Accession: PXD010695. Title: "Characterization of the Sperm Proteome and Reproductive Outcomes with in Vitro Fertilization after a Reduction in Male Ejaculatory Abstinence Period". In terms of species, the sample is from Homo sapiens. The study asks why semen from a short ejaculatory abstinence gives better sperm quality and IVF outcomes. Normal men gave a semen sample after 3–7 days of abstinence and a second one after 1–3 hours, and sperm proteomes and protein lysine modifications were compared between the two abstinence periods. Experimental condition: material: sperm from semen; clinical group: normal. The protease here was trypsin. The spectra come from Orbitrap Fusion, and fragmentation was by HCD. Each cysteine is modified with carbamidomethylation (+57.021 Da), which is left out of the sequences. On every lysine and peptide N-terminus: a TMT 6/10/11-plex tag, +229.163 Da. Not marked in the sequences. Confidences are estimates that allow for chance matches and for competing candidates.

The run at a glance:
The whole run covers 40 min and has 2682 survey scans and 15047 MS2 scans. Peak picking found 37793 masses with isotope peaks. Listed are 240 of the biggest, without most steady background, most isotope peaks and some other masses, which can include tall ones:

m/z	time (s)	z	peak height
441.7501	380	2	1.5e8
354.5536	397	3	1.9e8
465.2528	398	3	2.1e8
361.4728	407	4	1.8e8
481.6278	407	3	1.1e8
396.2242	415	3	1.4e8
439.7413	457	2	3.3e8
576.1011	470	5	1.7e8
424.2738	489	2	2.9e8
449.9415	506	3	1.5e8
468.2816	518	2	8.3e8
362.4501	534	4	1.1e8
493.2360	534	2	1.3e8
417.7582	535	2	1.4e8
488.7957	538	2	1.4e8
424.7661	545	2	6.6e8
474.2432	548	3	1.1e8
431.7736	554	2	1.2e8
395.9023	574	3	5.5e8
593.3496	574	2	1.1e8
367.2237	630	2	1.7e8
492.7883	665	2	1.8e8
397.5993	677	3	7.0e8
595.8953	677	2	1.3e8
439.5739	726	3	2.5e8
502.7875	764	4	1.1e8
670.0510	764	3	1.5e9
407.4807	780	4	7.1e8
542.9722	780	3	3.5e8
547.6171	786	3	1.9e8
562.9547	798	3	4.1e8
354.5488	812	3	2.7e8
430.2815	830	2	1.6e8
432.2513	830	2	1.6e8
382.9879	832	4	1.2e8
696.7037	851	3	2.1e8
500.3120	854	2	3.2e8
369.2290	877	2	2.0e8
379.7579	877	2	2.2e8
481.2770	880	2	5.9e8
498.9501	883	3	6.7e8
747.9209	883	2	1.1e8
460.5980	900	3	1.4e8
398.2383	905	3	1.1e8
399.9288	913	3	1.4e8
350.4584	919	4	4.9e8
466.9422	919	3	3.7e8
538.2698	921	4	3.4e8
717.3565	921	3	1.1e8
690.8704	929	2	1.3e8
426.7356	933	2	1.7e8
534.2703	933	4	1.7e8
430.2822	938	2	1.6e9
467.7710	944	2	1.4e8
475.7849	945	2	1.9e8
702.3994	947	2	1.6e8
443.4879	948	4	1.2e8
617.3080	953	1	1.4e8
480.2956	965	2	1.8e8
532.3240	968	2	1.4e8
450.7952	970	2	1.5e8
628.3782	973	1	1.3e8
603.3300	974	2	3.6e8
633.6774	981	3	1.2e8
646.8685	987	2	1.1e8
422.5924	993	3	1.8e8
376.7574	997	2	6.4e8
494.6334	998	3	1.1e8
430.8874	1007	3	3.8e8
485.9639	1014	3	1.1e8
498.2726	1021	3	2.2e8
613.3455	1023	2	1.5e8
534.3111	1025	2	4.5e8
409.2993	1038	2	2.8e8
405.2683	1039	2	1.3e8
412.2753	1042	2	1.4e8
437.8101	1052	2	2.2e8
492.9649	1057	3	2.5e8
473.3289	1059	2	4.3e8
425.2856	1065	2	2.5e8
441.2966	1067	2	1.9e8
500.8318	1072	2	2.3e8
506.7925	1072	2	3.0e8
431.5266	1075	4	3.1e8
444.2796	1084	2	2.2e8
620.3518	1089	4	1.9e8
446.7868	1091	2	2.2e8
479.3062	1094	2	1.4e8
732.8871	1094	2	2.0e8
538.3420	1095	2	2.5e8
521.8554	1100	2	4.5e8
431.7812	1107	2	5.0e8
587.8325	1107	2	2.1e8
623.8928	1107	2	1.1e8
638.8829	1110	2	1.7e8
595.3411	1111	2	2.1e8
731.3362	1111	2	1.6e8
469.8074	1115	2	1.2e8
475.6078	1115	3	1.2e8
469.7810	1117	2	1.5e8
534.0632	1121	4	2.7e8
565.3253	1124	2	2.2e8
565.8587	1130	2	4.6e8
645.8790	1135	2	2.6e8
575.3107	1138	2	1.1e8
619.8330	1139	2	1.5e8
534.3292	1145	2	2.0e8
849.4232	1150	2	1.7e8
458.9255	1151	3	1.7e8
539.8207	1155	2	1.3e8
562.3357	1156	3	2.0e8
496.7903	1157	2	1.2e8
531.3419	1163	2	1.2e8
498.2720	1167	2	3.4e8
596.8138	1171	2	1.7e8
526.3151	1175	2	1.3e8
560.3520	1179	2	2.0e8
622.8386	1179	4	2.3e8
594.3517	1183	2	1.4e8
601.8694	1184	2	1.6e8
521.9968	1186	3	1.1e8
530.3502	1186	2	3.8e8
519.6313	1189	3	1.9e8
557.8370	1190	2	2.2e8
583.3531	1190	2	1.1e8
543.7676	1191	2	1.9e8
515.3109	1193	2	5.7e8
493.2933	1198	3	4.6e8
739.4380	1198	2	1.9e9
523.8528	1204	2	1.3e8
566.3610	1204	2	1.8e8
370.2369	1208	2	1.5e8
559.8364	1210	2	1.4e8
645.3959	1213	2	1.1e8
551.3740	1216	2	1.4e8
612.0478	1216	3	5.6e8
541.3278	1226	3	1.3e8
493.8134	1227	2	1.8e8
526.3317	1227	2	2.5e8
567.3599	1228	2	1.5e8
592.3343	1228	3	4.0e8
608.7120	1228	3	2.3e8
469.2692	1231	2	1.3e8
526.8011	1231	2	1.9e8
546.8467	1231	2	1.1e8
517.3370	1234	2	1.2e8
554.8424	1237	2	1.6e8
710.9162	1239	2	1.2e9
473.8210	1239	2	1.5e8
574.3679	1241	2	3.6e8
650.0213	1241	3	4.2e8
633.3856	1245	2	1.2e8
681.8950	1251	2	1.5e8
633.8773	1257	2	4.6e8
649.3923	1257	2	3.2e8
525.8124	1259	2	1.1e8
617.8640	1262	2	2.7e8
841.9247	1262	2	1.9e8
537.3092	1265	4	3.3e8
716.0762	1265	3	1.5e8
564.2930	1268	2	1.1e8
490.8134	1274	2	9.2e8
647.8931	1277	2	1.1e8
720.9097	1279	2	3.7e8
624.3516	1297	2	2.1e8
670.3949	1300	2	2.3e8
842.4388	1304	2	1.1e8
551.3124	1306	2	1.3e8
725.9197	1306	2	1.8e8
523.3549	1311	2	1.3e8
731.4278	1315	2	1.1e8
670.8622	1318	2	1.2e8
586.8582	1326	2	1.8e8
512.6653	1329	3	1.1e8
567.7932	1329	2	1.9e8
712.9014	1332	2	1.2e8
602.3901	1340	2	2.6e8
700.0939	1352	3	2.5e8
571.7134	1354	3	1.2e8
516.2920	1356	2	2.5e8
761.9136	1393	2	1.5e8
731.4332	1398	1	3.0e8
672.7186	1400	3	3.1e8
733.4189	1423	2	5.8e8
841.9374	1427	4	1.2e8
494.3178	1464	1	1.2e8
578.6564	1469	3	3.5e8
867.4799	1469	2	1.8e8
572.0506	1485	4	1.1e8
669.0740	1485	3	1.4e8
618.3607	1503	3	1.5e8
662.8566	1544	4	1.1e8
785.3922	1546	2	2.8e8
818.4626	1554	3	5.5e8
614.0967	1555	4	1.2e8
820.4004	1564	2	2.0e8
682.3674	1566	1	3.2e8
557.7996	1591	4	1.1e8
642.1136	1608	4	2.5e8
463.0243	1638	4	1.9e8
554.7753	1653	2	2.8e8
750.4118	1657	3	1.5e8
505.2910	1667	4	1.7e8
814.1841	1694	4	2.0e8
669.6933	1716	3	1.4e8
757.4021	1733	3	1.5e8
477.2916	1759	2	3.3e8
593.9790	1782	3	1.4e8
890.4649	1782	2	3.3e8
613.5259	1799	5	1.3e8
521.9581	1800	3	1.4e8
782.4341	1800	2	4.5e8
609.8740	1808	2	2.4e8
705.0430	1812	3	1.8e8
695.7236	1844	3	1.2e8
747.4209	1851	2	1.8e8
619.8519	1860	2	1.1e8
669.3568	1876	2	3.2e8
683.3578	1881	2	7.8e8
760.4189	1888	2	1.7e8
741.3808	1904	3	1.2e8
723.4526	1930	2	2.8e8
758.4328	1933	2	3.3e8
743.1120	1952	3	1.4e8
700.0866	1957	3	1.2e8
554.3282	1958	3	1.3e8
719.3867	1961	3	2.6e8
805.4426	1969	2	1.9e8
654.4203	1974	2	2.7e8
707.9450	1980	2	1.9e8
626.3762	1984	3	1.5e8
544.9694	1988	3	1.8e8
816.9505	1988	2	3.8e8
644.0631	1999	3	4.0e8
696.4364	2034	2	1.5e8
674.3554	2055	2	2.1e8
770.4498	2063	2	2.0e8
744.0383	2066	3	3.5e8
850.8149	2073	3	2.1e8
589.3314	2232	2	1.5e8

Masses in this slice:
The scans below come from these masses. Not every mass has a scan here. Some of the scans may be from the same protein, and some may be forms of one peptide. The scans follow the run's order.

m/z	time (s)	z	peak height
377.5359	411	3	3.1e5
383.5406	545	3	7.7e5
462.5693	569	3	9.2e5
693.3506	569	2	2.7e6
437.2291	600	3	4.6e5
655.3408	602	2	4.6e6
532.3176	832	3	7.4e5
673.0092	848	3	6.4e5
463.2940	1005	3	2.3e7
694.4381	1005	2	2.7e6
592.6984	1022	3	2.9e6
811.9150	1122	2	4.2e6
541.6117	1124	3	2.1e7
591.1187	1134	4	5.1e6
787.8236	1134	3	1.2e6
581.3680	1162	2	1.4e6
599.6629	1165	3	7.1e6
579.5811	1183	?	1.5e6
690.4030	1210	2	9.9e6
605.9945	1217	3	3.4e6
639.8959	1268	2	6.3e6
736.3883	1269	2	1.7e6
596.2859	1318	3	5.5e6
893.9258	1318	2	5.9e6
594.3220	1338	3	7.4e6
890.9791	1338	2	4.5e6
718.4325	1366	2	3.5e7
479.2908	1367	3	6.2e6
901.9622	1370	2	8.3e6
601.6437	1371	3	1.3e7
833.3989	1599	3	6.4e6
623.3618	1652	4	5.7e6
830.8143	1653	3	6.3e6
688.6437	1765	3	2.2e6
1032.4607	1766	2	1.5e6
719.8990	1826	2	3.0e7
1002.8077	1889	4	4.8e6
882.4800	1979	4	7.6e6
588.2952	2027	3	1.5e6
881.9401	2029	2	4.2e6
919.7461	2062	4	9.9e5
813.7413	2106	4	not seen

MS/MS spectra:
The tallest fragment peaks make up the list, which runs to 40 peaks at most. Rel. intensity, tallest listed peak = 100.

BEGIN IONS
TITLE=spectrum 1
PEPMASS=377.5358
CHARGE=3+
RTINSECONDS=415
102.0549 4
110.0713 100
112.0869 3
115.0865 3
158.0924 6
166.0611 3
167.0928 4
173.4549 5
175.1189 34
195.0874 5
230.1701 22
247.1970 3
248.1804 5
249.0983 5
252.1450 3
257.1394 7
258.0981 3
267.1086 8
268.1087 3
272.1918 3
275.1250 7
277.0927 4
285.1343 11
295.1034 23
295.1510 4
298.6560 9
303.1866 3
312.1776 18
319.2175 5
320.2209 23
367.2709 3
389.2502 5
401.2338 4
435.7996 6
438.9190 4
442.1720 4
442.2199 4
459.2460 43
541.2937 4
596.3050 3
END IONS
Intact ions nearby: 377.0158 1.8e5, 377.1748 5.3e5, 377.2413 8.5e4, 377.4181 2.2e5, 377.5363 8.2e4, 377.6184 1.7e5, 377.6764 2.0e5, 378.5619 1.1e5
Top hit: GNM[Oxidation]GHLTR
Chance of being right: 0.90
Source protein: Serine/threonine-protein phosphatase 6 regulatory subunit 2 (PPP6R2, O75170)
Labelled peaks: y1 = 175.1189, y3 = 389.2502, b2 = 401.2338, y1-NH3 = 158.0924, b4-CH4SO = 541.2937, imm(H) = 110.0713, imm(R-NH3) = 112.0869, intact tag = 230.1701

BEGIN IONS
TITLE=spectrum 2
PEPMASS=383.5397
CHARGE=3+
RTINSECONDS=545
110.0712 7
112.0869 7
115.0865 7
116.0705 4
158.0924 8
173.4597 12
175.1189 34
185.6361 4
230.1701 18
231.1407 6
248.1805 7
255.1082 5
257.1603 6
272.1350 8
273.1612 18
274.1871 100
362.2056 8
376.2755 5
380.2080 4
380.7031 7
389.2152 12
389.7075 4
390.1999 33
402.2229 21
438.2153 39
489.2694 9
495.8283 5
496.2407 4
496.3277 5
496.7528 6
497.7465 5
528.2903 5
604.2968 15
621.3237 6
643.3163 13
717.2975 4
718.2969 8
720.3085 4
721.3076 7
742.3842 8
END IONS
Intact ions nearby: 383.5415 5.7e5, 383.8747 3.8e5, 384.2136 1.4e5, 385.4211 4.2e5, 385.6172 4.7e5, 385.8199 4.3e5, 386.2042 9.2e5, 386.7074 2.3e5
Top hit: CVDRDVR
Chance of being right: 0.99
Source protein: Cold shock domain-containing protein E1 (CSDE1, O75534)
Labelled peaks: y1 = 175.1189, y2 = 274.1871, y3 = 389.2152, y4 2+ = 273.1612, y6 2+ = 380.2080, b1 = 390.1999, b2 = 489.2694, b3 = 604.2968, b4 2+ = 380.7031, b5 2+ = 438.2153, y1-NH3 = 158.0924, y2-NH3 = 257.1603, y4-NH3 = 528.2903, y5-NH3 = 643.3163, b4-H2O = 742.3842, a1 = 362.2056, internal DR = 272.1350, imm(R-NH3) = 112.0869, intact tag = 230.1701

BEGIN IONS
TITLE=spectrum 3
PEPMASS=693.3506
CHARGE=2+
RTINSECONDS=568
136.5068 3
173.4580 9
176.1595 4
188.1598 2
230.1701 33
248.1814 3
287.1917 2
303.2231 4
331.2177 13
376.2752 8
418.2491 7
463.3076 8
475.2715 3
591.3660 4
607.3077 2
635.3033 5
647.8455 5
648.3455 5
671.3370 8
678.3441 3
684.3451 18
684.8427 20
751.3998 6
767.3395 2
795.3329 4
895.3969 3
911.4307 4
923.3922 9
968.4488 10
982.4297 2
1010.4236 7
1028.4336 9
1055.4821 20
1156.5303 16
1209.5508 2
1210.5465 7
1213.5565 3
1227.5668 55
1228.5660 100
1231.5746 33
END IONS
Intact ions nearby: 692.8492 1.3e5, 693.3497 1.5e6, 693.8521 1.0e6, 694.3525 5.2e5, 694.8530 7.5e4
Top hit: TSGCCQSK
Chance of being right: 0.99
Source protein: Aldehyde oxidase (AOX1, Q06278)
Labelled peaks: y1 = 376.2752, y2 = 463.3076, y3 = 591.3660, y4 = 751.3998, y5 = 911.4307, y6 = 968.4488, y7 = 1055.4821, b1 = 331.2177, b2 = 418.2491, b3 = 475.2715, b4 = 635.3033, b5 = 795.3329, b6 = 923.3922, b7 = 1010.4236, a1 = 303.2231, a4 = 607.3077, a5 = 767.3395, a6 = 895.3969, a7 = 982.4297, precursor-H2O 2+ = 684.3451, precursor-NH3 2+ = 684.8427, intact tag = 230.1701

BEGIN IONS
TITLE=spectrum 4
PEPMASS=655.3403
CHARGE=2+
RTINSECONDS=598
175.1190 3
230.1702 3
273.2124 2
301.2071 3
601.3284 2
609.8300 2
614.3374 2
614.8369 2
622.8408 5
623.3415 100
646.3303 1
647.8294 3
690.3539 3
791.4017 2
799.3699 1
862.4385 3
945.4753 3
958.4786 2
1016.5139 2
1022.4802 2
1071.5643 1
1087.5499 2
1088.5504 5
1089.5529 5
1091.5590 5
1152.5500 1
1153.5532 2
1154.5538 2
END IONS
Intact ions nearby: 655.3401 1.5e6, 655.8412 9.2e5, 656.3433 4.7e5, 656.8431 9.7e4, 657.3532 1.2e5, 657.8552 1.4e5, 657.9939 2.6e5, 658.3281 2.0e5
Top hit: AM[Oxidation]ATGSGSNLR
Chance of being right: 0.90
Source protein: Protein FAM209A (FAM209A, Q5JX71)
Labelled peaks: y1 = 175.1190, y7 = 690.3539, y8 = 791.4017, y9 = 862.4385, b1 = 301.2071, b9 = 1022.4802, y10-CH4SO = 945.4753, b9-CH4SO = 958.4786, b10-CH4SO = 1071.5643, a1 = 273.2124, precursor-CH4SO 2+ = 623.3415, precursor-H2O 2+ = 646.3303, intact tag = 230.1702

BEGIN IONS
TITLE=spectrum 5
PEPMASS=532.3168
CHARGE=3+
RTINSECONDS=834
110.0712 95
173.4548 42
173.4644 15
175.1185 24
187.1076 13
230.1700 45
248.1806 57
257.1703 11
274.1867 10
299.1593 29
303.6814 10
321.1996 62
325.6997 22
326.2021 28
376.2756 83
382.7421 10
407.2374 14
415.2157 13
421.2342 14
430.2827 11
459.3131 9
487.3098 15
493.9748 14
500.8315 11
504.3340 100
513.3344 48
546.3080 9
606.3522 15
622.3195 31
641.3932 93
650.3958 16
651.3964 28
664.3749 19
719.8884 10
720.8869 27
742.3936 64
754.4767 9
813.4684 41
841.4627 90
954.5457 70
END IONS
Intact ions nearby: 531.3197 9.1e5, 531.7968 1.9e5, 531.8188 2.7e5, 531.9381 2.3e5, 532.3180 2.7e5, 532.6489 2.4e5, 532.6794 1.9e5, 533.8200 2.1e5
Top hit: DVSPNVIHQK
Chance of being right: 0.98
Source protein: Tetraspanin-16 (TSPAN16, Q9UKR8)
Labelled peaks: y1 = 376.2756, y2 = 504.3340, y3 = 641.3932, y3 2+ = 321.1996, y4 = 754.4767, b5 = 742.3936, b6 = 841.4627, b7 = 954.5457, b8 2+ = 546.3080, y2-NH3 = 487.3098, a6 = 813.4684, internal VS = 187.1076, imm(H) = 110.0712, intact tag = 230.1700

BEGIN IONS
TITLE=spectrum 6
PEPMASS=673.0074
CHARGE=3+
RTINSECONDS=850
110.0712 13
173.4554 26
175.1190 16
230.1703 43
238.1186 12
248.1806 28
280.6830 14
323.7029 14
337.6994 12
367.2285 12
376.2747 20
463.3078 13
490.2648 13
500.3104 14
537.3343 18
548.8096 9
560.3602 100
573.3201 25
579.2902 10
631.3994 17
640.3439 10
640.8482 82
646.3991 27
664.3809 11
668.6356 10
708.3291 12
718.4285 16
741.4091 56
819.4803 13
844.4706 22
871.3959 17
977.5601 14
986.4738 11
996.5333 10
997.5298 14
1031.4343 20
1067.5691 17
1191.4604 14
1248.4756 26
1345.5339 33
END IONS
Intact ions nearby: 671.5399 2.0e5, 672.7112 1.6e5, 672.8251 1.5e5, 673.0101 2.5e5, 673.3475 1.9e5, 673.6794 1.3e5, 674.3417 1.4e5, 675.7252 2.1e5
Top hit: unknown

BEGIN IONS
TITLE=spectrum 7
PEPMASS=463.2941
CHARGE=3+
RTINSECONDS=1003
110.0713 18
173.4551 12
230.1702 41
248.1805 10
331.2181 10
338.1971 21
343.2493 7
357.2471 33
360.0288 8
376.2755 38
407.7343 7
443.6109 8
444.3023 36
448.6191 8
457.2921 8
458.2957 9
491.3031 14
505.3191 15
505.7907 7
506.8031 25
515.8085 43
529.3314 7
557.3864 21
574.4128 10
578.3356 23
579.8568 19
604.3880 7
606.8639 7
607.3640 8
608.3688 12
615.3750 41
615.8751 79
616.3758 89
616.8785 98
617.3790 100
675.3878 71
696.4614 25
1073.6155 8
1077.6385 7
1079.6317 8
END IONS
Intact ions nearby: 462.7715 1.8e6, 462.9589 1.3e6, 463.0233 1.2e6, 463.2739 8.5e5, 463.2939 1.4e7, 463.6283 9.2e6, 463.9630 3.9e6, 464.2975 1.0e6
Top hit: TLLRPSDK
Chance of being right: 0.99
Source protein: EF-hand domain-containing family member B (EFHB, Q8N7U6)
Labelled peaks: y1 = 376.2755, y2 = 491.3031, y3 = 578.3356, y4 = 675.3878, y4 2+ = 338.1971, y7 2+ = 529.3314, b1 = 331.2181, b2 = 444.3023, b3 = 557.3864, b4 2+ = 357.2471, b7 2+ = 506.8031, y5-NH3 2+ = 407.7343, b4-NH3 = 696.4614, precursor-H2O 3+ = 457.2921, intact tag = 230.1702

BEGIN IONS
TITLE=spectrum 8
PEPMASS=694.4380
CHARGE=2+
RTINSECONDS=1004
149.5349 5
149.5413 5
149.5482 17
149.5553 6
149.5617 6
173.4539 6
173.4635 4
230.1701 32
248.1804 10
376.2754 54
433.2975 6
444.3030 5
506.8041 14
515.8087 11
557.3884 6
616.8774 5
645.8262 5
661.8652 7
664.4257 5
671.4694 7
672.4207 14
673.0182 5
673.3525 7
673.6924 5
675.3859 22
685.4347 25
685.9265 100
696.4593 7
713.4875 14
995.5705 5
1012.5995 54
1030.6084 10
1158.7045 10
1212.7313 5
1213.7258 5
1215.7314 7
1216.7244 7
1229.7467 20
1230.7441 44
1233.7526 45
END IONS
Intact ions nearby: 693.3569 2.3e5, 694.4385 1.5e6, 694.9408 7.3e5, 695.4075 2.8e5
The same neutral mass as scan 7, at another charge and at about the same time. Recurring here: scan 7's b2, b3, b7 2+, y1 and y4.
Top hit: TLLRPSDK
Chance of being right: 0.90
Source protein: EF-hand domain-containing family member B (EFHB, Q8N7U6)
Labelled peaks: y1 = 376.2754, y4 = 675.3859, b2 = 444.3030, b3 = 557.3884, b4 = 713.4875, b7 = 1012.5995, b7 2+ = 506.8041, b4-NH3 = 696.4593, b7-NH3 = 995.5705, precursor-H2O 2+ = 685.4347, precursor-NH3 2+ = 685.9265, intact tag = 230.1701

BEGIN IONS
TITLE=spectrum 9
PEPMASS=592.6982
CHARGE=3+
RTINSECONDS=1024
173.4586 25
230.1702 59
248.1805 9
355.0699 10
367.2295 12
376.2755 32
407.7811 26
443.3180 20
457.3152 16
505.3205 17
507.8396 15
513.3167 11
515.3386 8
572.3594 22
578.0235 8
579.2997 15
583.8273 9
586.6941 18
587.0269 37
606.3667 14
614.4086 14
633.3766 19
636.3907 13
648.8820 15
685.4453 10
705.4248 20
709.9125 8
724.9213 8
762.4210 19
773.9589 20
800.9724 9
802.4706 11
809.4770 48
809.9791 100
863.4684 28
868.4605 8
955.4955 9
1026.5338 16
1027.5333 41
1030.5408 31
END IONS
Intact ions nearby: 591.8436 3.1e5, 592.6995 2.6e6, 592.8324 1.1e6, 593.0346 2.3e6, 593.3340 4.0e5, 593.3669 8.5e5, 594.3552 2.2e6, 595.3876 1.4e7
Top hit: KLNVTEQEK
Chance of being right: 0.99
Source protein: Alpha-enolase (ENO1, P06733)
Labelled peaks: y1 = 376.2755, y2 = 505.3205, y3 = 633.3766, y4 = 762.4210, y5 = 863.4684, b3 2+ = 407.7811, b4 2+ = 457.3152, b5 2+ = 507.8396, b6 2+ = 572.3594, b7 2+ = 636.3907, precursor-H2O 3+ = 586.6941, precursor-NH3 3+ = 587.0269, intact tag = 230.1702

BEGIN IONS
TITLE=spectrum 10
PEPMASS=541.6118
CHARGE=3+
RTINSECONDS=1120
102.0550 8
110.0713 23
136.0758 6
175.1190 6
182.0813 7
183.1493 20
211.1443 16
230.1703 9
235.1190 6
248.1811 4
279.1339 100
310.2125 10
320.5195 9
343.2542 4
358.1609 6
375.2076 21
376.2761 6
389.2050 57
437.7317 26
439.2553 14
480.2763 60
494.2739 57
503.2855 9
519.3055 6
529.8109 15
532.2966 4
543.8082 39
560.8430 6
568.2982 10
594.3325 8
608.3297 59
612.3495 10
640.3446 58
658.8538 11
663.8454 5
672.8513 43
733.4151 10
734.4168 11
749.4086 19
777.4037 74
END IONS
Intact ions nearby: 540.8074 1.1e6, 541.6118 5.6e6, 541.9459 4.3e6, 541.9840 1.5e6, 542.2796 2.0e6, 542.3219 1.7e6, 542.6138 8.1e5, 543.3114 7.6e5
Top hit: LCHHPIVEEPY
Chance of being right: 0.99
Source protein: Nucleoside diphosphate kinase homolog 5 (NME5, P56597)
Labelled peaks: y1 = 182.0813, y2 = 279.1339, b1 = 343.2542, b2 = 503.2855, b3 = 640.3446, b4 = 777.4037, b4 2+ = 389.2050, b5 2+ = 437.7317, b6 2+ = 494.2739, b7 2+ = 543.8082, b8 2+ = 608.3297, b9 2+ = 672.8513, b9-H2O 2+ = 663.8454, a3 = 612.3495, a4 = 749.4086, internal PI-CO = 183.1493, internal PI = 211.1443, internal HP = 235.1190, internal PIV = 310.2125, internal VEE = 358.1609, internal PIVE = 439.2553, internal PIVEE = 568.2982, imm(E) = 102.0550, imm(H) = 110.0713, imm(Y) = 136.0758, intact tag = 230.1703

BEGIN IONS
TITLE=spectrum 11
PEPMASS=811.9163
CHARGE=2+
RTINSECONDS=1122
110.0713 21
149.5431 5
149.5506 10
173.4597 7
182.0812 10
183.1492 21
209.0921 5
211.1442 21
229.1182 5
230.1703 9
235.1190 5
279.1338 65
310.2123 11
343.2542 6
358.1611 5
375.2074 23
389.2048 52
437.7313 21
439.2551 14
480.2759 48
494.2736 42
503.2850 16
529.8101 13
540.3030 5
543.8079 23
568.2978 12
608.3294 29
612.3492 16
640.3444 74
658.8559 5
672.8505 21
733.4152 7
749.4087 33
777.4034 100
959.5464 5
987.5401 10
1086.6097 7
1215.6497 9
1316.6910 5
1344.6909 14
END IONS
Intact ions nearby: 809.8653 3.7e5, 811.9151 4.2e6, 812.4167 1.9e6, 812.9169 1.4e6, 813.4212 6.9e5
The same neutral mass as scan 10, at another charge and at about the same time. Shared peaks include scan 10's b4, b5 2+, b6 2+, b7 2+, b8 2+, b9 2+, y1 and y2.
Top hit: LCHHPIVEEPY
Chance of being right: 0.99
Source protein: Nucleoside diphosphate kinase homolog 5 (NME5, P56597)
Labelled peaks: y1 = 182.0812, y2 = 279.1338, b1 = 343.2542, b2 = 503.2850, b3 = 640.3444, b4 = 777.4034, b5 2+ = 437.7313, b6 = 987.5401, b6 2+ = 494.2736, b7 = 1086.6097, b7 2+ = 543.8079, b8 = 1215.6497, b8 2+ = 608.3294, b9 = 1344.6909, b9 2+ = 672.8505, a3 = 612.3492, a4 = 749.4087, a6 = 959.5464, a9 = 1316.6910, internal PI-CO = 183.1492, internal PI = 211.1442, internal VE = 229.1182, internal HP = 235.1190, internal PIV = 310.2123, internal VEE = 358.1611, internal PIVE = 439.2551, internal PIVEE = 568.2978, imm(H) = 110.0713, intact tag = 230.1703

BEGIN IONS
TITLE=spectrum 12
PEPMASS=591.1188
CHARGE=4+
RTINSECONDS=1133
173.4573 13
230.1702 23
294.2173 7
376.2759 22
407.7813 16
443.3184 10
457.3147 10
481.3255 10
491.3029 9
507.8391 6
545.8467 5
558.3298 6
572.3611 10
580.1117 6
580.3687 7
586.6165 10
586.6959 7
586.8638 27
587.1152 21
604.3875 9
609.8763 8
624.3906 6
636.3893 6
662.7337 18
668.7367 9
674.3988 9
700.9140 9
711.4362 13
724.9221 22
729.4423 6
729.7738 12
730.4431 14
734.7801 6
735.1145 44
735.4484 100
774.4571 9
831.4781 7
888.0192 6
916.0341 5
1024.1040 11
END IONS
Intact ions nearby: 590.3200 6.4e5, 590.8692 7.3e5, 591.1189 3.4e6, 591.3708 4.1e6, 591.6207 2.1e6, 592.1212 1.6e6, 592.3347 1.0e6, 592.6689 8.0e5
Compared with scan 9, the neutral mass is about 585.37 Da heavier. Shared peaks include that scan's b3 2+, b4 2+, b5 2+, b6 2+, b7 2+ and y1.
Top hit: KLNVTEQEKIDK
Chance of being right: 0.99
Source protein: Alpha-enolase (ENO1, P06733)
Labelled peaks: y1 = 376.2759, y2 = 491.3029, y3 = 604.3875, y4 2+ = 481.3255, y5 2+ = 545.8467, y6 2+ = 609.8763, y7 2+ = 674.3988, y8 2+ = 724.9221, y9 2+ = 774.4571, y10 2+ = 831.4781, y11 2+ = 888.0192, b1 2+ = 294.2173, b3 2+ = 407.7813, b4 2+ = 457.3147, b5 2+ = 507.8391, b6 2+ = 572.3611, b7 2+ = 636.3893, b8 2+ = 700.9140, b9 3+ = 586.6959, b10 3+ = 624.3906, b11 3+ = 662.7337, precursor-H2O 4+ = 586.6165, precursor-NH3 4+ = 586.8638, intact tag = 230.1702, precursor-NH3 4+ iso1 = 587.1152

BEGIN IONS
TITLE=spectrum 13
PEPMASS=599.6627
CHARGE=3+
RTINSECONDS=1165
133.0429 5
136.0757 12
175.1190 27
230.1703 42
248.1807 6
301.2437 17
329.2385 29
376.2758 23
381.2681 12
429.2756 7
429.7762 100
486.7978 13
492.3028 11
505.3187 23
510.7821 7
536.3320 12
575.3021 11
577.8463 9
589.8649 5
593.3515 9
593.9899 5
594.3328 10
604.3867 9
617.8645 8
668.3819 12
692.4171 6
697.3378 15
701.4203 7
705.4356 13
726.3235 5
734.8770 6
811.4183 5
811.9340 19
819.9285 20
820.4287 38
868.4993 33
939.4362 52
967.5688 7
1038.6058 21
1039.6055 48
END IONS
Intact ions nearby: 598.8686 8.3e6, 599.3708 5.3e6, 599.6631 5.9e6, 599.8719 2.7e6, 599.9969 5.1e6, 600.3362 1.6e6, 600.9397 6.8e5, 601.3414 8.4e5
Top hit: VKGN[Deamidated]NVYCLDR
Chance of being right: 0.98
Source protein: Coatomer subunit alpha (COPA, P53621)
Labelled peaks: y1 = 175.1190, y5 = 726.3235, y7 = 939.4362, y10 2+ = 734.8770, b1 = 329.2385, b4 2+ = 429.7762, b5 2+ = 486.7978, b6 2+ = 536.3320, b7 2+ = 617.8645, b10 2+ = 811.9340, a1 = 301.2437, precursor-NH3 3+ = 593.9899, imm(C(cam)) = 133.0429, imm(Y) = 136.0757, intact tag = 230.1703

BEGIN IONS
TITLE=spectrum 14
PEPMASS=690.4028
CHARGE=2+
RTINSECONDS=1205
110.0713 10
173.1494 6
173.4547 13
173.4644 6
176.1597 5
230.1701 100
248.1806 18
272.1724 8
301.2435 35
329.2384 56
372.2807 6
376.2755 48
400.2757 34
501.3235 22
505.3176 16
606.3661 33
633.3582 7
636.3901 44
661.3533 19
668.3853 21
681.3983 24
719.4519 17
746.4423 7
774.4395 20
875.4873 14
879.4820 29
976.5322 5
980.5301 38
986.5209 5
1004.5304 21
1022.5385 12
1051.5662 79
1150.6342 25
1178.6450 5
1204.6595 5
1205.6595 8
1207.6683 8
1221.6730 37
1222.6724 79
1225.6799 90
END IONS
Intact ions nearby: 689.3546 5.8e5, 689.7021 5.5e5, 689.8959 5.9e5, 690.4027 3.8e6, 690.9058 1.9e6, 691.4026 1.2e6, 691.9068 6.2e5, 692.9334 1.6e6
Top hit: VATCLTEK
Chance of being right: 0.99
Source protein: EF-hand domain-containing family member B (EFHB, Q8N7U6)
Labelled peaks: y1 = 376.2755, y2 = 505.3176, y3 = 606.3661, y4 = 719.4519, y5 = 879.4820, y6 = 980.5301, y7 = 1051.5662, b1 = 329.2384, b2 = 400.2757, b3 = 501.3235, b4 = 661.3533, b5 = 774.4395, b6 = 875.4873, b7 = 1004.5304, b7-H2O = 986.5209, a1 = 301.2435, a2 = 372.2807, a4 = 633.3582, a5 = 746.4423, a7 = 976.5322, precursor-H2O 2+ = 681.3983, intact tag = 230.1701

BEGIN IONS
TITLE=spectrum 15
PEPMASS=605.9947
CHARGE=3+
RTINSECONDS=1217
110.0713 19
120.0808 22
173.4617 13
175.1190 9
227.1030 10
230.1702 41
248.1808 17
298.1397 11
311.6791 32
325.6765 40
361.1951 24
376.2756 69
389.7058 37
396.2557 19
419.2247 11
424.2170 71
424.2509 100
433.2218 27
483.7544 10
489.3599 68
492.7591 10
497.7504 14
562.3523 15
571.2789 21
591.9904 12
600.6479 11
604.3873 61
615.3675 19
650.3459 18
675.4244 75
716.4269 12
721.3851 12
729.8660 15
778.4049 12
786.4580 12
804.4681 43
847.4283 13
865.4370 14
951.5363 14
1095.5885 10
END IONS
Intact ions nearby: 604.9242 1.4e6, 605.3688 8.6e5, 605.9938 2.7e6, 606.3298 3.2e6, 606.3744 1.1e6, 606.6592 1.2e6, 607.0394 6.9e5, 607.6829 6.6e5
Top hit: GHPEAGSFEADLK
Chance of being right: 0.99
Source protein: Methylenetetrahydrofolate reductase (NADPH) (MTHFR, P42898)
Labelled peaks: y1 = 376.2756, y2 = 489.3599, y3 = 604.3873, y4 = 675.4244, y5 = 804.4681, y6 = 951.5363, y8 = 1095.5885, b2 = 424.2509, b4 = 650.3459, b4 2+ = 325.6765, b5 = 721.3851, b5 2+ = 361.1951, b6 = 778.4049, b6 2+ = 389.7058, b7 = 865.4370, b7 2+ = 433.2218, b9 2+ = 571.2789, y5-H2O = 786.4580, b7-H2O = 847.4283, b7-H2O 2+ = 424.2170, b8-H2O 2+ = 497.7504, a2 = 396.2557, internal PE = 227.1030, internal PEA = 298.1397, imm(H) = 110.0713, imm(F) = 120.0808, intact tag = 230.1702

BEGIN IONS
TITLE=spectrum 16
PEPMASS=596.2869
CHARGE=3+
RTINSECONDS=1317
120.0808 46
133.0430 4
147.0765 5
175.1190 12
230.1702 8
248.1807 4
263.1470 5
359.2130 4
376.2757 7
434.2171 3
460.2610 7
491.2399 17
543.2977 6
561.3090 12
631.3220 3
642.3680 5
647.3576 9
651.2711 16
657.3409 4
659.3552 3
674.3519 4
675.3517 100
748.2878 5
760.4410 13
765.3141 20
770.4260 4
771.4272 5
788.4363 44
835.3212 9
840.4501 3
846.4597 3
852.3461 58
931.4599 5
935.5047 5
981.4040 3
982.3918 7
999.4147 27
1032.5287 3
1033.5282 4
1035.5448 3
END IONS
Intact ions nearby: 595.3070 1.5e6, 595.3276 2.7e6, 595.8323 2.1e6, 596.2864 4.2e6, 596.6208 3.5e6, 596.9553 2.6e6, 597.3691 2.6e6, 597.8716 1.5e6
Top hit: ETTNIFSNCGCVR
Chance of being right: 0.99
Source protein: Ataxin-10 (ATXN10, Q9UBB4)
Labelled peaks: y1 = 175.1190, y3 = 434.2171, y4 = 491.2399, y5 = 651.2711, y6 = 765.3141, y7 = 852.3461, y8 = 999.4147, b1 = 359.2130, b2 = 460.2610, b3 = 561.3090, b4 = 675.3517, b5 = 788.4363, b6 = 935.5047, y6-NH3 = 748.2878, y7-NH3 = 835.3212, y8-H2O = 981.4040, y8-NH3 = 982.3918, b3-H2O = 543.2977, b4-H2O = 657.3409, b5-H2O = 770.4260, a4 = 647.3576, a5 = 760.4410, imm(F) = 120.0808, imm(C(cam)) = 133.0430, intact tag = 230.1702

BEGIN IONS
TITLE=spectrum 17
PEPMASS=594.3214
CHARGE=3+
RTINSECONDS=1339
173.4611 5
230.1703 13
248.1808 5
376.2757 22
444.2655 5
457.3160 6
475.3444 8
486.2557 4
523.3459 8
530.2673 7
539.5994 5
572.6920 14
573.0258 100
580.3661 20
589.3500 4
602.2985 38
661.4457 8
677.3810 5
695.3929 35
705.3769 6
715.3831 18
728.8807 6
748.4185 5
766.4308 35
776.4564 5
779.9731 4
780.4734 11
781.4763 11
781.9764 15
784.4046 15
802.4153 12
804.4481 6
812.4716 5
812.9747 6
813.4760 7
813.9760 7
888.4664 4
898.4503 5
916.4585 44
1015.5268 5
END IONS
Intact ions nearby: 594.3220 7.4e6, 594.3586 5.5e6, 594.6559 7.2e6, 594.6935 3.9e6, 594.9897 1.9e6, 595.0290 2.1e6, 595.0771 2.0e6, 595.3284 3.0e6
Top hit: AEGDISNVAN[Deamidated]GFK
Chance of being right: 0.99
Source protein: Ataxin-10 (ATXN10, Q9UBB4)
Labelled peaks: y1 = 376.2757, y2 = 523.3459, y3 = 580.3661, y4 = 695.3929, y5 = 766.4308, b4 = 602.2985, b5 = 715.3831, b6 = 802.4153, b7 = 916.4585, b8 = 1015.5268, y4-H2O = 677.3810, b6-H2O = 784.4046, b7-H2O = 898.4503, a7 = 888.4664, intact tag = 230.1703

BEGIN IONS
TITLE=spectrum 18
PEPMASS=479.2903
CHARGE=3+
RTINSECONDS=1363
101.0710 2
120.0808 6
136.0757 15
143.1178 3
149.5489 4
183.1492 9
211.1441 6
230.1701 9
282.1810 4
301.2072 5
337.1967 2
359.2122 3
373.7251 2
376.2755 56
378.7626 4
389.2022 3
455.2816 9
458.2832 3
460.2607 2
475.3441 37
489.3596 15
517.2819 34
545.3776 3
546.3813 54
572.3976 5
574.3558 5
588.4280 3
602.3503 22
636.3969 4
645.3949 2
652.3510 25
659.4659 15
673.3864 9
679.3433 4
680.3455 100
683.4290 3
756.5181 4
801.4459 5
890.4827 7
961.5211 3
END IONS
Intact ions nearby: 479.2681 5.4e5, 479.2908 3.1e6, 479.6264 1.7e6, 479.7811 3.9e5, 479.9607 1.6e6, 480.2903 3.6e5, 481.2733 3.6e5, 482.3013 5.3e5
Top hit: ETGYPLAVK
Chance of being right: 0.99
Source protein: Ubiquitin carboxyl-terminal hydrolase 5 (USP5, P45974)
Labelled peaks: y1 = 376.2755, y2 = 475.3441, y3 = 546.3813, y4 = 659.4659, y5 = 756.5181, y5 2+ = 378.7626, b1 = 359.2122, b2 = 460.2607, b3 = 517.2819, b4 = 680.3455, b6 = 890.4827, b7 = 961.5211, a4 = 652.3510, internal PL-CO = 183.1492, internal PL = 211.1441, internal PLA = 282.1810, imm(Y) = 136.0757, intact tag = 230.1701

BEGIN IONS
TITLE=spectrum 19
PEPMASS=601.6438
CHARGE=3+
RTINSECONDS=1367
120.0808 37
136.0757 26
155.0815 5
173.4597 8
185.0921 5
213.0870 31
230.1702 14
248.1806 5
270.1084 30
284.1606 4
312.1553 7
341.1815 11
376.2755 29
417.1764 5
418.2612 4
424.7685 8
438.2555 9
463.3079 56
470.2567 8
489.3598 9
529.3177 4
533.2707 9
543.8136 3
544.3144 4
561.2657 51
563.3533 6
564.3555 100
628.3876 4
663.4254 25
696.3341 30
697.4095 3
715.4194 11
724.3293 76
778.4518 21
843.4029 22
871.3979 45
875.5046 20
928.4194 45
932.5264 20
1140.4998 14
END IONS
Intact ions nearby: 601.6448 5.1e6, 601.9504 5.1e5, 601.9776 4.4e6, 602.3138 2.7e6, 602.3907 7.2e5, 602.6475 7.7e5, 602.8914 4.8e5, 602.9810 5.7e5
Top hit: GGGCYFGPDVTSK
Chance of being right: 0.99
Source protein: Serine/threonine-protein phosphatase with EF-hands 1 (PPEF1, O14829)
Labelled peaks: y1 = 376.2755, y2 = 463.3079, y3 = 564.3555, y4 = 663.4254, y5 = 778.4518, y6 = 875.5046, y6 2+ = 438.2555, y7 = 932.5264, b4 = 561.2657, b5 = 724.3293, b6 = 871.3979, b7 = 928.4194, b9 = 1140.4998, a4 = 533.2707, a5 = 696.3341, a6 = 843.4029, internal GP = 155.0815, internal PD-CO = 185.0921, internal PD = 213.0870, internal GPD = 270.1084, internal PDV = 312.1553, internal FGPD = 417.1764, imm(F) = 120.0808, imm(Y) = 136.0757, intact tag = 230.1702

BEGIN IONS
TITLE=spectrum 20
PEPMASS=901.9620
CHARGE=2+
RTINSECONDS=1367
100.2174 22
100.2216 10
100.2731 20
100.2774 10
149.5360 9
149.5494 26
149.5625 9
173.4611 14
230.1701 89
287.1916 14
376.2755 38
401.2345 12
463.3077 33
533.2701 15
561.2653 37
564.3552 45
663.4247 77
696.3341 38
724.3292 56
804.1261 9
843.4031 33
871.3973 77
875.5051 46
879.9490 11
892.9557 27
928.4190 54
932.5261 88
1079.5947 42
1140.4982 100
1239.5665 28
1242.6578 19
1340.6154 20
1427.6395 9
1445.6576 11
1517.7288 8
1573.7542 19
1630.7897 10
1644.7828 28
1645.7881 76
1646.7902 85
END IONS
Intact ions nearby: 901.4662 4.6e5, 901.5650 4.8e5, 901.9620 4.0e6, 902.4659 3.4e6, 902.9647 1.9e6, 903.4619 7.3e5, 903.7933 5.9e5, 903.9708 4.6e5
Same neutral mass as scan 19, in a different charge state and at about the same time. Shared peaks include scan 19's b7, b9, y1, y2, y3, y4, y6 and y7.
Top hit: GGGCYFGPDVTSK
Chance of being right: 0.99
Source protein: Serine/threonine-protein phosphatase with EF-hands 1 (PPEF1, O14829)
Labelled peaks: y1 = 376.2755, y2 = 463.3077, y3 = 564.3552, y4 = 663.4247, y6 = 875.5051, y7 = 932.5261, y8 = 1079.5947, y9 = 1242.6578, b1 = 287.1916, b3 = 401.2345, b4 = 561.2653, b5 = 724.3292, b6 = 871.3973, b7 = 928.4190, b9 = 1140.4982, b10 = 1239.5665, b11 = 1340.6154, b12 = 1427.6395, a4 = 533.2701, a5 = 696.3341, a6 = 843.4031, precursor-H2O 2+ = 892.9557, intact tag = 230.1701

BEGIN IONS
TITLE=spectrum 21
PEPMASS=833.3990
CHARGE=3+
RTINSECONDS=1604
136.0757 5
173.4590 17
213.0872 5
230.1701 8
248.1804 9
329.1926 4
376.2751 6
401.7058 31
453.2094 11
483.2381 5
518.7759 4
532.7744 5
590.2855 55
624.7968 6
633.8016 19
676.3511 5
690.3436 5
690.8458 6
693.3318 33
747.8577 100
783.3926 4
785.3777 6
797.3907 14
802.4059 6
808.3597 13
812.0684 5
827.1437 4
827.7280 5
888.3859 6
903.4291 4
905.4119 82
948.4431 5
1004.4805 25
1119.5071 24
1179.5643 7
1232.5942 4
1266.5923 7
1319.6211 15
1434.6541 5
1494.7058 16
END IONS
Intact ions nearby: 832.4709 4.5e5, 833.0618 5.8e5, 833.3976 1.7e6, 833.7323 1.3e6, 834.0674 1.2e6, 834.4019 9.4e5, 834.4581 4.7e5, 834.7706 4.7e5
Top hit: DRWDYVDSIDVPDSYNGPR
Chance of being right: 0.99
Source protein: Serine/threonine-protein phosphatase with EF-hands 1 (PPEF1, O14829)
Labelled peaks: y3 = 329.1926, y6 = 693.3318, y7 = 808.3597, y8 = 905.4119, y8 2+ = 453.2094, y9 = 1004.4805, y10 = 1119.5071, y11 = 1232.5942, y12 = 1319.6211, y13 = 1434.6541, b4 = 802.4059, b4 2+ = 401.7058, b5 2+ = 483.2381, b6 2+ = 532.7744, b7 = 1179.5643, b7 2+ = 590.2855, b8 = 1266.5923, b8 2+ = 633.8016, b9 2+ = 690.3436, b10 = 1494.7058, b10 2+ = 747.8577, b11 2+ = 797.3907, b13 2+ = 903.4291, y8-NH3 = 888.3859, b4-NH3 = 785.3777, b5-NH3 = 948.4431, b8-H2O 2+ = 624.7968, precursor-NH3 3+ = 827.7280, internal PD = 213.0872, imm(Y) = 136.0757, intact tag = 230.1701, b9 2+ iso1 = 690.8458

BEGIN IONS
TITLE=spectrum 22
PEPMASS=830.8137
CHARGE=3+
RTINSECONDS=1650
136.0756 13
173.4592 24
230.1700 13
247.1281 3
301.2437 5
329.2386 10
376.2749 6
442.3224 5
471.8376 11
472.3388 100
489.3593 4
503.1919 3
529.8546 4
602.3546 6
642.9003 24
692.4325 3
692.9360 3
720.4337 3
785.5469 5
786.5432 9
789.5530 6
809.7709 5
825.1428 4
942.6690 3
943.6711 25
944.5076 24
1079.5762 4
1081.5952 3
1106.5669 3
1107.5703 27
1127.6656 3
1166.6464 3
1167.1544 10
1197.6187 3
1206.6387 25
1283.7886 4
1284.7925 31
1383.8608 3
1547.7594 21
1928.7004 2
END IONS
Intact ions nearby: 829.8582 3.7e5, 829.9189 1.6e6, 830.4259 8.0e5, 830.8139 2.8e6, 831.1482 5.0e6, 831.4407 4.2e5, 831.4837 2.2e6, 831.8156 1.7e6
Top hit: VLCGGDIYVPEDPKLK
Chance of being right: 0.99
Source protein: 4-trimethylaminobutyraldehyde dehydrogenase (ALDH9A1, P49189)
Labelled peaks: y1 = 376.2749, y2 = 489.3593, y4 = 943.6711, y4 2+ = 472.3388, y5 2+ = 529.8546, y7 = 1284.7925, y7 2+ = 642.9003, y8 = 1383.8608, y8 2+ = 692.4325, y15 2+ = 1081.5952, b1 = 329.2386, b2 = 442.3224, b3 = 602.3546, b7 = 944.5076, b8 = 1107.5703, b9 = 1206.6387, b12 = 1547.7594, a1 = 301.2437, a8 = 1079.5762, precursor-NH3 3+ = 825.1428, imm(Y) = 136.0756, intact tag = 230.1700, y8 2+ iso1 = 692.9360

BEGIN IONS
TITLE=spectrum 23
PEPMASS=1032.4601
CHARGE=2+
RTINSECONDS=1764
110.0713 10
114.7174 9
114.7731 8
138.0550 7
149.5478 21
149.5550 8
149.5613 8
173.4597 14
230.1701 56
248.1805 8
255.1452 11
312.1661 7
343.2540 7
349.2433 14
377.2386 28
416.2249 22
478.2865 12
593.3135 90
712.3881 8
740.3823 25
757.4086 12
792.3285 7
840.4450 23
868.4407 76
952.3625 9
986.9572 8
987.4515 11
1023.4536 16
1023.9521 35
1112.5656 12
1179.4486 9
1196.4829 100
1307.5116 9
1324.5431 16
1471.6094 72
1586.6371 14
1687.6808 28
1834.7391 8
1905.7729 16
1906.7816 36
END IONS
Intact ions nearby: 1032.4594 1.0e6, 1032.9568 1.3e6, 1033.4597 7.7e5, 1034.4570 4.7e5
Top hit: FTDFQPFCCSESGPR
Chance of being right: 0.99
Source protein: Serine/threonine-protein phosphatase 6 regulatory subunit 2 (PPP6R2, O75170)
Labelled peaks: y4 = 416.2249, y7 = 792.3285, y8 = 952.3625, y10 = 1196.4829, y11 = 1324.5431, y12 = 1471.6094, y13 = 1586.6371, y14 = 1687.6808, b1 = 377.2386, b2 = 478.2865, b3 = 593.3135, b4 = 740.3823, b5 = 868.4407, b7 = 1112.5656, y2-NH3 = 255.1452, y3-NH3 = 312.1661, y10-NH3 = 1179.4486, y11-NH3 = 1307.5116, a1 = 349.2433, a4 = 712.3881, a5 = 840.4450, precursor-H2O 2+ = 1023.4536, precursor-NH3 2+ = 1023.9521, intact tag = 230.1701

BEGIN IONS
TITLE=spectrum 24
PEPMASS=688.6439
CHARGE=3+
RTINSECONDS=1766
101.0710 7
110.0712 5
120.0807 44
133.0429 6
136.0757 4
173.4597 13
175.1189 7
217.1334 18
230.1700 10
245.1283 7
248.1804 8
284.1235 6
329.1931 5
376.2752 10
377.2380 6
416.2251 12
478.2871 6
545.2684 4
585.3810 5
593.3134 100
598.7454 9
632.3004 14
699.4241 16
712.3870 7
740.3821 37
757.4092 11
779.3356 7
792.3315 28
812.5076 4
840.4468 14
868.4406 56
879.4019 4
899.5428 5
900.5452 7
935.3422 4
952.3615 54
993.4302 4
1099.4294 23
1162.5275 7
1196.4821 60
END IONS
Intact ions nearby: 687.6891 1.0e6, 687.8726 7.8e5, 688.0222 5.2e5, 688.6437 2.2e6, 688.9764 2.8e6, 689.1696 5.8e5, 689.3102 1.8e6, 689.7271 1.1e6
The same neutral mass as scan 23, in a different charge state and at about the same time. Shared peaks include scan 23's b2, b3, b4, b5, y4, y7, y8 and y10.
Top hit: FTDFQPFCCSESGPR
Chance of being right: 0.99
Source protein: Serine/threonine-protein phosphatase 6 regulatory subunit 2 (PPP6R2, O75170)
Labelled peaks: y1 = 175.1189, y3 = 329.1931, y4 = 416.2251, y5 = 545.2684, y6 = 632.3004, y7 = 792.3315, y8 = 952.3615, y9 = 1099.4294, y10 = 1196.4821, y10 2+ = 598.7454, b1 = 377.2380, b2 = 478.2871, b3 = 593.3134, b4 = 740.3821, b5 = 868.4406, y8-NH3 = 935.3422, a4 = 712.3870, a5 = 840.4468, internal PF-CO = 217.1334, internal PF = 245.1283, imm(Q) = 101.0710, imm(F) = 120.0807, imm(C(cam)) = 133.0429, intact tag = 230.1700

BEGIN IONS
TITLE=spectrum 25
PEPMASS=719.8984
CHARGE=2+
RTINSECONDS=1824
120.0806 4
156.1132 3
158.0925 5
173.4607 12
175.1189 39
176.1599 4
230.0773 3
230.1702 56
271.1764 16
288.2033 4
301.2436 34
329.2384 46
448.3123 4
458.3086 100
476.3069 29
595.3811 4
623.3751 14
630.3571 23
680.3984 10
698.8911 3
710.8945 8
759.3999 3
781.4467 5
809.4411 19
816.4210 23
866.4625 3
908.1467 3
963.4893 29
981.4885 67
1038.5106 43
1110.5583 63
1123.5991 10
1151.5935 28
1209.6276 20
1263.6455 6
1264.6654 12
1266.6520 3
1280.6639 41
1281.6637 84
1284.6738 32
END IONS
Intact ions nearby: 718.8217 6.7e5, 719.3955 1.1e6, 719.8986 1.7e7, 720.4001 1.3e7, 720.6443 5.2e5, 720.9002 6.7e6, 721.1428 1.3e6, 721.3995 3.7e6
Top hit: VFFGEGDGIIR
Chance of being right: 0.99
Source protein: Aldehyde oxidase (AOX1, Q06278)
Labelled peaks: y1 = 175.1189, y2 = 288.2033, y4 = 458.3086, y6 = 630.3571, y7 = 759.3999, y8 = 816.4210, y9 = 963.4893, y10 = 1110.5583, b1 = 329.2384, b2 = 476.3069, b3 = 623.3751, b4 = 680.3984, b5 = 809.4411, b6 = 866.4625, b7 = 981.4885, b8 = 1038.5106, b9 = 1151.5935, y1-NH3 = 158.0925, y2-NH3 = 271.1764, a1 = 301.2436, a2 = 448.3123, a3 = 595.3811, a5 = 781.4467, a9 = 1123.5991, precursor-H2O 2+ = 710.8945, internal GDG = 230.0773, imm(F) = 120.0806, intact tag = 230.1702

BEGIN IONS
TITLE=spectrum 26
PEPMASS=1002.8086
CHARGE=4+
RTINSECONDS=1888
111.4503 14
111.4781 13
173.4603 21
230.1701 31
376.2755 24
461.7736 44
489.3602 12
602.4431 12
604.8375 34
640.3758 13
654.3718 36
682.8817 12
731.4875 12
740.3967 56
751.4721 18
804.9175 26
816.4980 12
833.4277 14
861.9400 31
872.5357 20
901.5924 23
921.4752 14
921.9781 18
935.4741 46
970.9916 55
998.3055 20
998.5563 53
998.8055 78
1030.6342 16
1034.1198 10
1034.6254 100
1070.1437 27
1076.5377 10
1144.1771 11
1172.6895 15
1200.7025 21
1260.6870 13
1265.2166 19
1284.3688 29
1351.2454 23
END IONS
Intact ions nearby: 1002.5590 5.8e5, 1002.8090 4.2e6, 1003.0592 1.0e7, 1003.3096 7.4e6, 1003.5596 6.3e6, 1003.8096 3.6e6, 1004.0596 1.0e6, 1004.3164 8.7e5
Top hit: YGKDATNVGDEGGFAPNILENKEGLELLK
Chance of being right: 0.99
Source protein: Alpha-enolase (ENO1, P06733)
Labelled peaks: y1 = 376.2755, y2 = 489.3602, y3 = 602.4431, y4 = 731.4875, y6 = 901.5924, y7 = 1030.6342, y9 2+ = 751.4721, y11 2+ = 872.5357, y14 2+ = 1034.6254, y15 2+ = 1070.1437, y18 2+ = 1200.7025, y19 2+ = 1265.2166, y21 2+ = 1351.2454, b4 2+ = 461.7736, b7 2+ = 604.8375, b8 2+ = 654.3718, b9 2+ = 682.8817, b10 2+ = 740.3967, b11 2+ = 804.9175, b12 2+ = 833.4277, b13 2+ = 861.9400, b14 2+ = 935.4741, b15 2+ = 970.9916, b17 2+ = 1076.5377, precursor-H2O 4+ = 998.3055, precursor-NH3 4+ = 998.5563, intact tag = 230.1701, precursor-NH3 4+ iso1 = 998.8055

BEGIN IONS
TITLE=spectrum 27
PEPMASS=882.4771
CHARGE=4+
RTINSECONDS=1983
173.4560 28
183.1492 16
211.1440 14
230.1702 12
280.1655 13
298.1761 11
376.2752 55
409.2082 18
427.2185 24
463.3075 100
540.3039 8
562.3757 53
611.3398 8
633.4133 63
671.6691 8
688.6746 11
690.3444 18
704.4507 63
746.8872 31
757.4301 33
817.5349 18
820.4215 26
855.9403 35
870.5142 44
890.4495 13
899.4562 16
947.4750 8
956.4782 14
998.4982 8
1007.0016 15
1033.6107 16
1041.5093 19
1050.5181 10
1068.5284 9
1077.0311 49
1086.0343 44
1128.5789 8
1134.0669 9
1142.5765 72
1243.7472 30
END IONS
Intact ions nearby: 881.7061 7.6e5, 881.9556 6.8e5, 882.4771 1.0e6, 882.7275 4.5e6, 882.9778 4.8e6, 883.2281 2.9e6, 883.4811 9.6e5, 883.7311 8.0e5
Top hit: EVEAVIPDHCIFASNTSALPISEIAAVSK
Chance of being right: 0.99
Source protein: Trifunctional enzyme subunit alpha, mitochondrial (HADHA, P40939)
Labelled peaks: y1 = 376.2752, y2 = 463.3075, y3 = 562.3757, y4 = 633.4133, y5 = 704.4507, y6 = 817.5349, y8 = 1033.6107, y10 = 1243.7472, b5 = 757.4301, b6 = 870.5142, b10 2+ = 690.3444, b11 2+ = 746.8872, b12 2+ = 820.4215, b13 2+ = 855.9403, b14 2+ = 899.4562, b15 2+ = 956.4782, b16 2+ = 1007.0016, b17 2+ = 1050.5181, b18 2+ = 1086.0343, b19 2+ = 1142.5765, b14-H2O 2+ = 890.4495, b15-H2O 2+ = 947.4750, b17-H2O 2+ = 1041.5093, b18-H2O 2+ = 1077.0311, b19-NH3 2+ = 1134.0669, internal IP-CO = 183.1492, internal IP = 211.1440, internal PIS-H2O = 280.1655, internal PIS = 298.1761, internal PISE = 427.2185, internal PISEI = 540.3039, internal PISEIA = 611.3398, intact tag = 230.1702

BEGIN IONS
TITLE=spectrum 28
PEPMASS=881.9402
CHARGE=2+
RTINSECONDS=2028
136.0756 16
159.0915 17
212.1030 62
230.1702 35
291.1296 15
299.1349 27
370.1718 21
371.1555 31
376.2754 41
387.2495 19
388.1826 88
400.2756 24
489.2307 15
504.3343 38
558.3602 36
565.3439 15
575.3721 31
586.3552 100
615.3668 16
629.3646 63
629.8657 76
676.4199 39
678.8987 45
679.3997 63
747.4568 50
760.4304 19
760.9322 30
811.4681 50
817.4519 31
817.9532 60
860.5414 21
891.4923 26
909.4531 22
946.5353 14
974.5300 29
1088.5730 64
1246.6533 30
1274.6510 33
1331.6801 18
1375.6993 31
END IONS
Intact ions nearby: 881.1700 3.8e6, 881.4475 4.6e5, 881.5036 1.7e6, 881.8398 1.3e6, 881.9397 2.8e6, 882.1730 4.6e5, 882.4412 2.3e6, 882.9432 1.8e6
Top hit: LGWPQYNWTPNSA
Chance of being right: 0.99
Source protein: Angiotensin-converting enzyme (ACE, P12821)
Labelled peaks: y3 = 291.1296, y4 = 388.1826, y5 = 489.2307, b2 = 400.2756, b3 = 586.3552, b5 = 811.4681, b6 = 974.5300, b7 = 1088.5730, b8 = 1274.6510, b9 = 1375.6993, y4-H2O = 370.1718, y4-NH3 = 371.1555, a3 = 558.3602, a6 = 946.5353, a8 = 1246.6533, internal PNS = 299.1349, imm(Y) = 136.0756, imm(W) = 159.0915, intact tag = 230.1702

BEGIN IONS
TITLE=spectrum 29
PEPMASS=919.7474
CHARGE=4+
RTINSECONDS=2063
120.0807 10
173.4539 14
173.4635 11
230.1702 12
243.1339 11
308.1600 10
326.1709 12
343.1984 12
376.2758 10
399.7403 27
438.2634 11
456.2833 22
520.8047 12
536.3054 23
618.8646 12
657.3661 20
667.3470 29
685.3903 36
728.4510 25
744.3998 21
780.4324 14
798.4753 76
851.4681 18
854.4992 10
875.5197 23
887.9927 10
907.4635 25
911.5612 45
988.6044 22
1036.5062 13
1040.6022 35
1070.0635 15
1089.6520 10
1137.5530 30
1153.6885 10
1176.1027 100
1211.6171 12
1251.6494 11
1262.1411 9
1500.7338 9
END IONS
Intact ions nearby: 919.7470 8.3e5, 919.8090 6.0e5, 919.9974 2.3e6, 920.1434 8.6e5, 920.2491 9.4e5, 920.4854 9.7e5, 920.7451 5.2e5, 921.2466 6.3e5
Top hit: VCPVLIELTAPDSNDDVKTEAVAIMCK
Chance of being right: 0.99
Source protein: Serine/threonine-protein phosphatase 4 regulatory subunit 1 (PPP4R1, Q8TF05)
Labelled peaks: y1 = 376.2758, y2 = 536.3054, y3 = 667.3470, y4 = 780.4324, y5 = 851.4681, y11 2+ = 854.4992, y15 2+ = 1070.0635, y17 2+ = 1176.1027, y18 2+ = 1211.6171, y19 2+ = 1262.1411, b4 = 685.3903, b5 = 798.4753, b6 = 911.5612, b7 = 1040.6022, b8 = 1153.6885, internal IE = 243.1339, intact tag = 230.1702
Looks chimeric with: TVLANFLTESSDITEYSPTQGVR, 3+, precursor 919.81. Ions: y6 = 657.3661, b5 = 728.4510, y7 = 744.3998, b6 = 875.5197, y8 = 907.4635, b7 = 988.6044, y9 = 1036.5062, b8 = 1089.6520, y10 = 1137.5530

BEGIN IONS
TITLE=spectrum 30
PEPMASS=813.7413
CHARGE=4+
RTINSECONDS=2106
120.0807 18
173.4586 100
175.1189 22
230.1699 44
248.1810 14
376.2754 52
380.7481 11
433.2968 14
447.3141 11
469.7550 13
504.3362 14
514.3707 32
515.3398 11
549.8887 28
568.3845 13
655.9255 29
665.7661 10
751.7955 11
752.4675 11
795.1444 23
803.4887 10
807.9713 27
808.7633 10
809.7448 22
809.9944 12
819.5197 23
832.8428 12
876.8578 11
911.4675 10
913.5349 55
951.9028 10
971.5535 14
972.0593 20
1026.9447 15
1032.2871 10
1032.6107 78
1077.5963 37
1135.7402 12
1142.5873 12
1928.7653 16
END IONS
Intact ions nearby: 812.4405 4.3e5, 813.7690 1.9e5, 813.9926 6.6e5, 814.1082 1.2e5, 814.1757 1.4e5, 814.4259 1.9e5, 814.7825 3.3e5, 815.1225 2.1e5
Top hit: TLAIIKPDIVDKEEEIQDIILR
Chance of being right: 0.90
Source protein: Nucleoside diphosphate kinase homolog 5 (NME5, P56597)
Labelled peaks: y1 = 175.1189, y4 = 514.3707, y11 2+ = 807.9713, y14 2+ = 971.5535, y16 2+ = 1077.5963, b3 = 515.3398, b6 2+ = 549.8887, b8 2+ = 655.9255, b11 2+ = 819.5197, b12 3+ = 665.7661, b14 3+ = 751.7955, b18 3+ = 913.5349, intact tag = 230.1699, y14 2+ iso1 = 972.0593

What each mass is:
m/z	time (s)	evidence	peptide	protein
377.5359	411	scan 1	GNM[Oxidation]GHLTR	PPP6R2
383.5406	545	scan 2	CVDRDVR	CSDE1
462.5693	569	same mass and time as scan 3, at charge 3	TSGCCQSK	AOX1
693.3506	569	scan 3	TSGCCQSK	AOX1
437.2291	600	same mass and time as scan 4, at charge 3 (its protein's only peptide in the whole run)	AM[Oxidation]ATGSGSNLR	FAM209A (rests on one peptide)
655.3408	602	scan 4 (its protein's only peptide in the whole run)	AM[Oxidation]ATGSGSNLR	FAM209A (rests on one peptide)
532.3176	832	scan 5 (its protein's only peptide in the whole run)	DVSPNVIHQK	TSPAN16 (rests on one peptide)
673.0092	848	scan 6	unknown	-
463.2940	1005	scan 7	TLLRPSDK	EFHB
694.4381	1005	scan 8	TLLRPSDK	EFHB
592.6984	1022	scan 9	KLNVTEQEK	ENO1
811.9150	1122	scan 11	LCHHPIVEEPY	NME5
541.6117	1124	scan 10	LCHHPIVEEPY	NME5
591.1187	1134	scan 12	KLNVTEQEKIDK	ENO1
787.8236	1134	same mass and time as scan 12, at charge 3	KLNVTEQEKIDK	ENO1
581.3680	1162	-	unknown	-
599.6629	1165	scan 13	VKGN[Deamidated]NVYCLDR	COPA
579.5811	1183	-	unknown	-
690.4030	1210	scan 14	VATCLTEK	EFHB
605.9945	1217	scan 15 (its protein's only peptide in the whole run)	GHPEAGSFEADLK	MTHFR (rests on one peptide)
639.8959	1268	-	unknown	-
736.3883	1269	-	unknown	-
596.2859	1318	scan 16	ETTNIFSNCGCVR	ATXN10
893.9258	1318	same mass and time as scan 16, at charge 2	ETTNIFSNCGCVR	ATXN10
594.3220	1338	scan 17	AEGDISNVAN[Deamidated]GFK	ATXN10
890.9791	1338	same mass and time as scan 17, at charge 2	AEGDISNVAN[Deamidated]GFK	ATXN10
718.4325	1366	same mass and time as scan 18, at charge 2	ETGYPLAVK	USP5
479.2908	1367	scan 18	ETGYPLAVK	USP5
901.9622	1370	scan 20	GGGCYFGPDVTSK	PPEF1
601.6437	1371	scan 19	GGGCYFGPDVTSK	PPEF1
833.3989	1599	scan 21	DRWDYVDSIDVPDSYNGPR	PPEF1
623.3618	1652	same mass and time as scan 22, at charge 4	VLCGGDIYVPEDPKLK	ALDH9A1
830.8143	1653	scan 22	VLCGGDIYVPEDPKLK	ALDH9A1
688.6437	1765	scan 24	FTDFQPFCCSESGPR	PPP6R2
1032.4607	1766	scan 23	FTDFQPFCCSESGPR	PPP6R2
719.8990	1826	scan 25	VFFGEGDGIIR	AOX1
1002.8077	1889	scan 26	YGKDATNVGDEGGFAPNILENKEGLELLK	ENO1
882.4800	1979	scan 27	EVEAVIPDHCIFASNTSALPISEIAAVSK	HADHA
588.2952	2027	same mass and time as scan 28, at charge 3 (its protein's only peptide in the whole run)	LGWPQYNWTPNSA	ACE (rests on one peptide)
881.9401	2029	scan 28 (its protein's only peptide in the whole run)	LGWPQYNWTPNSA	ACE (rests on one peptide)
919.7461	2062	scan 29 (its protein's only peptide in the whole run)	VCPVLIELTAPDSNDDVKTEAVAIMCK	PPP4R1 (rests on one peptide)
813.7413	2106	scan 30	TLAIIKPDIVDKEEEIQDIILR	NME5

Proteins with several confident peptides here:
- Scans 1, 23 and 24: 2 peptides of Serine/threonine-protein phosphatase 6 regulatory subunit 2 (PPP6R2, O75170). These scans cover residues 475-482 and 754-768 of its 966 residues.
- Scans 3 and 25: 2 peptides of Aldehyde oxidase (AOX1, Q06278). These scans cover residues 167-174 and 447-457 of its 1338 residues.
- Scans 7, 8 and 14: 2 peptides of EF-hand domain-containing family member B (EFHB, Q8N7U6). These scans cover residues 274-281 and 686-693 of its 833 residues.
- Scans 9, 12 and 26: 3 peptides of Alpha-enolase (ENO1, P06733). These scans cover residues 81-92 and 200-228 of its 434 residues.
- Scans 10, 11 and 30: 2 peptides of Nucleoside diphosphate kinase homolog 5 (NME5, P56597). These scans cover residues 15-36 and 202-212 of its 212 residues.
- Scans 16 and 17: 2 peptides of Ataxin-10 (ATXN10, Q9UBB4). These scans cover residues 346-371 of its 475 residues.
- Scans 19, 20 and 21: 2 peptides of Serine/threonine-protein phosphatase with EF-hands 1 (PPEF1, O14829). These scans cover residues 93-111 and 377-389 of its 653 residues.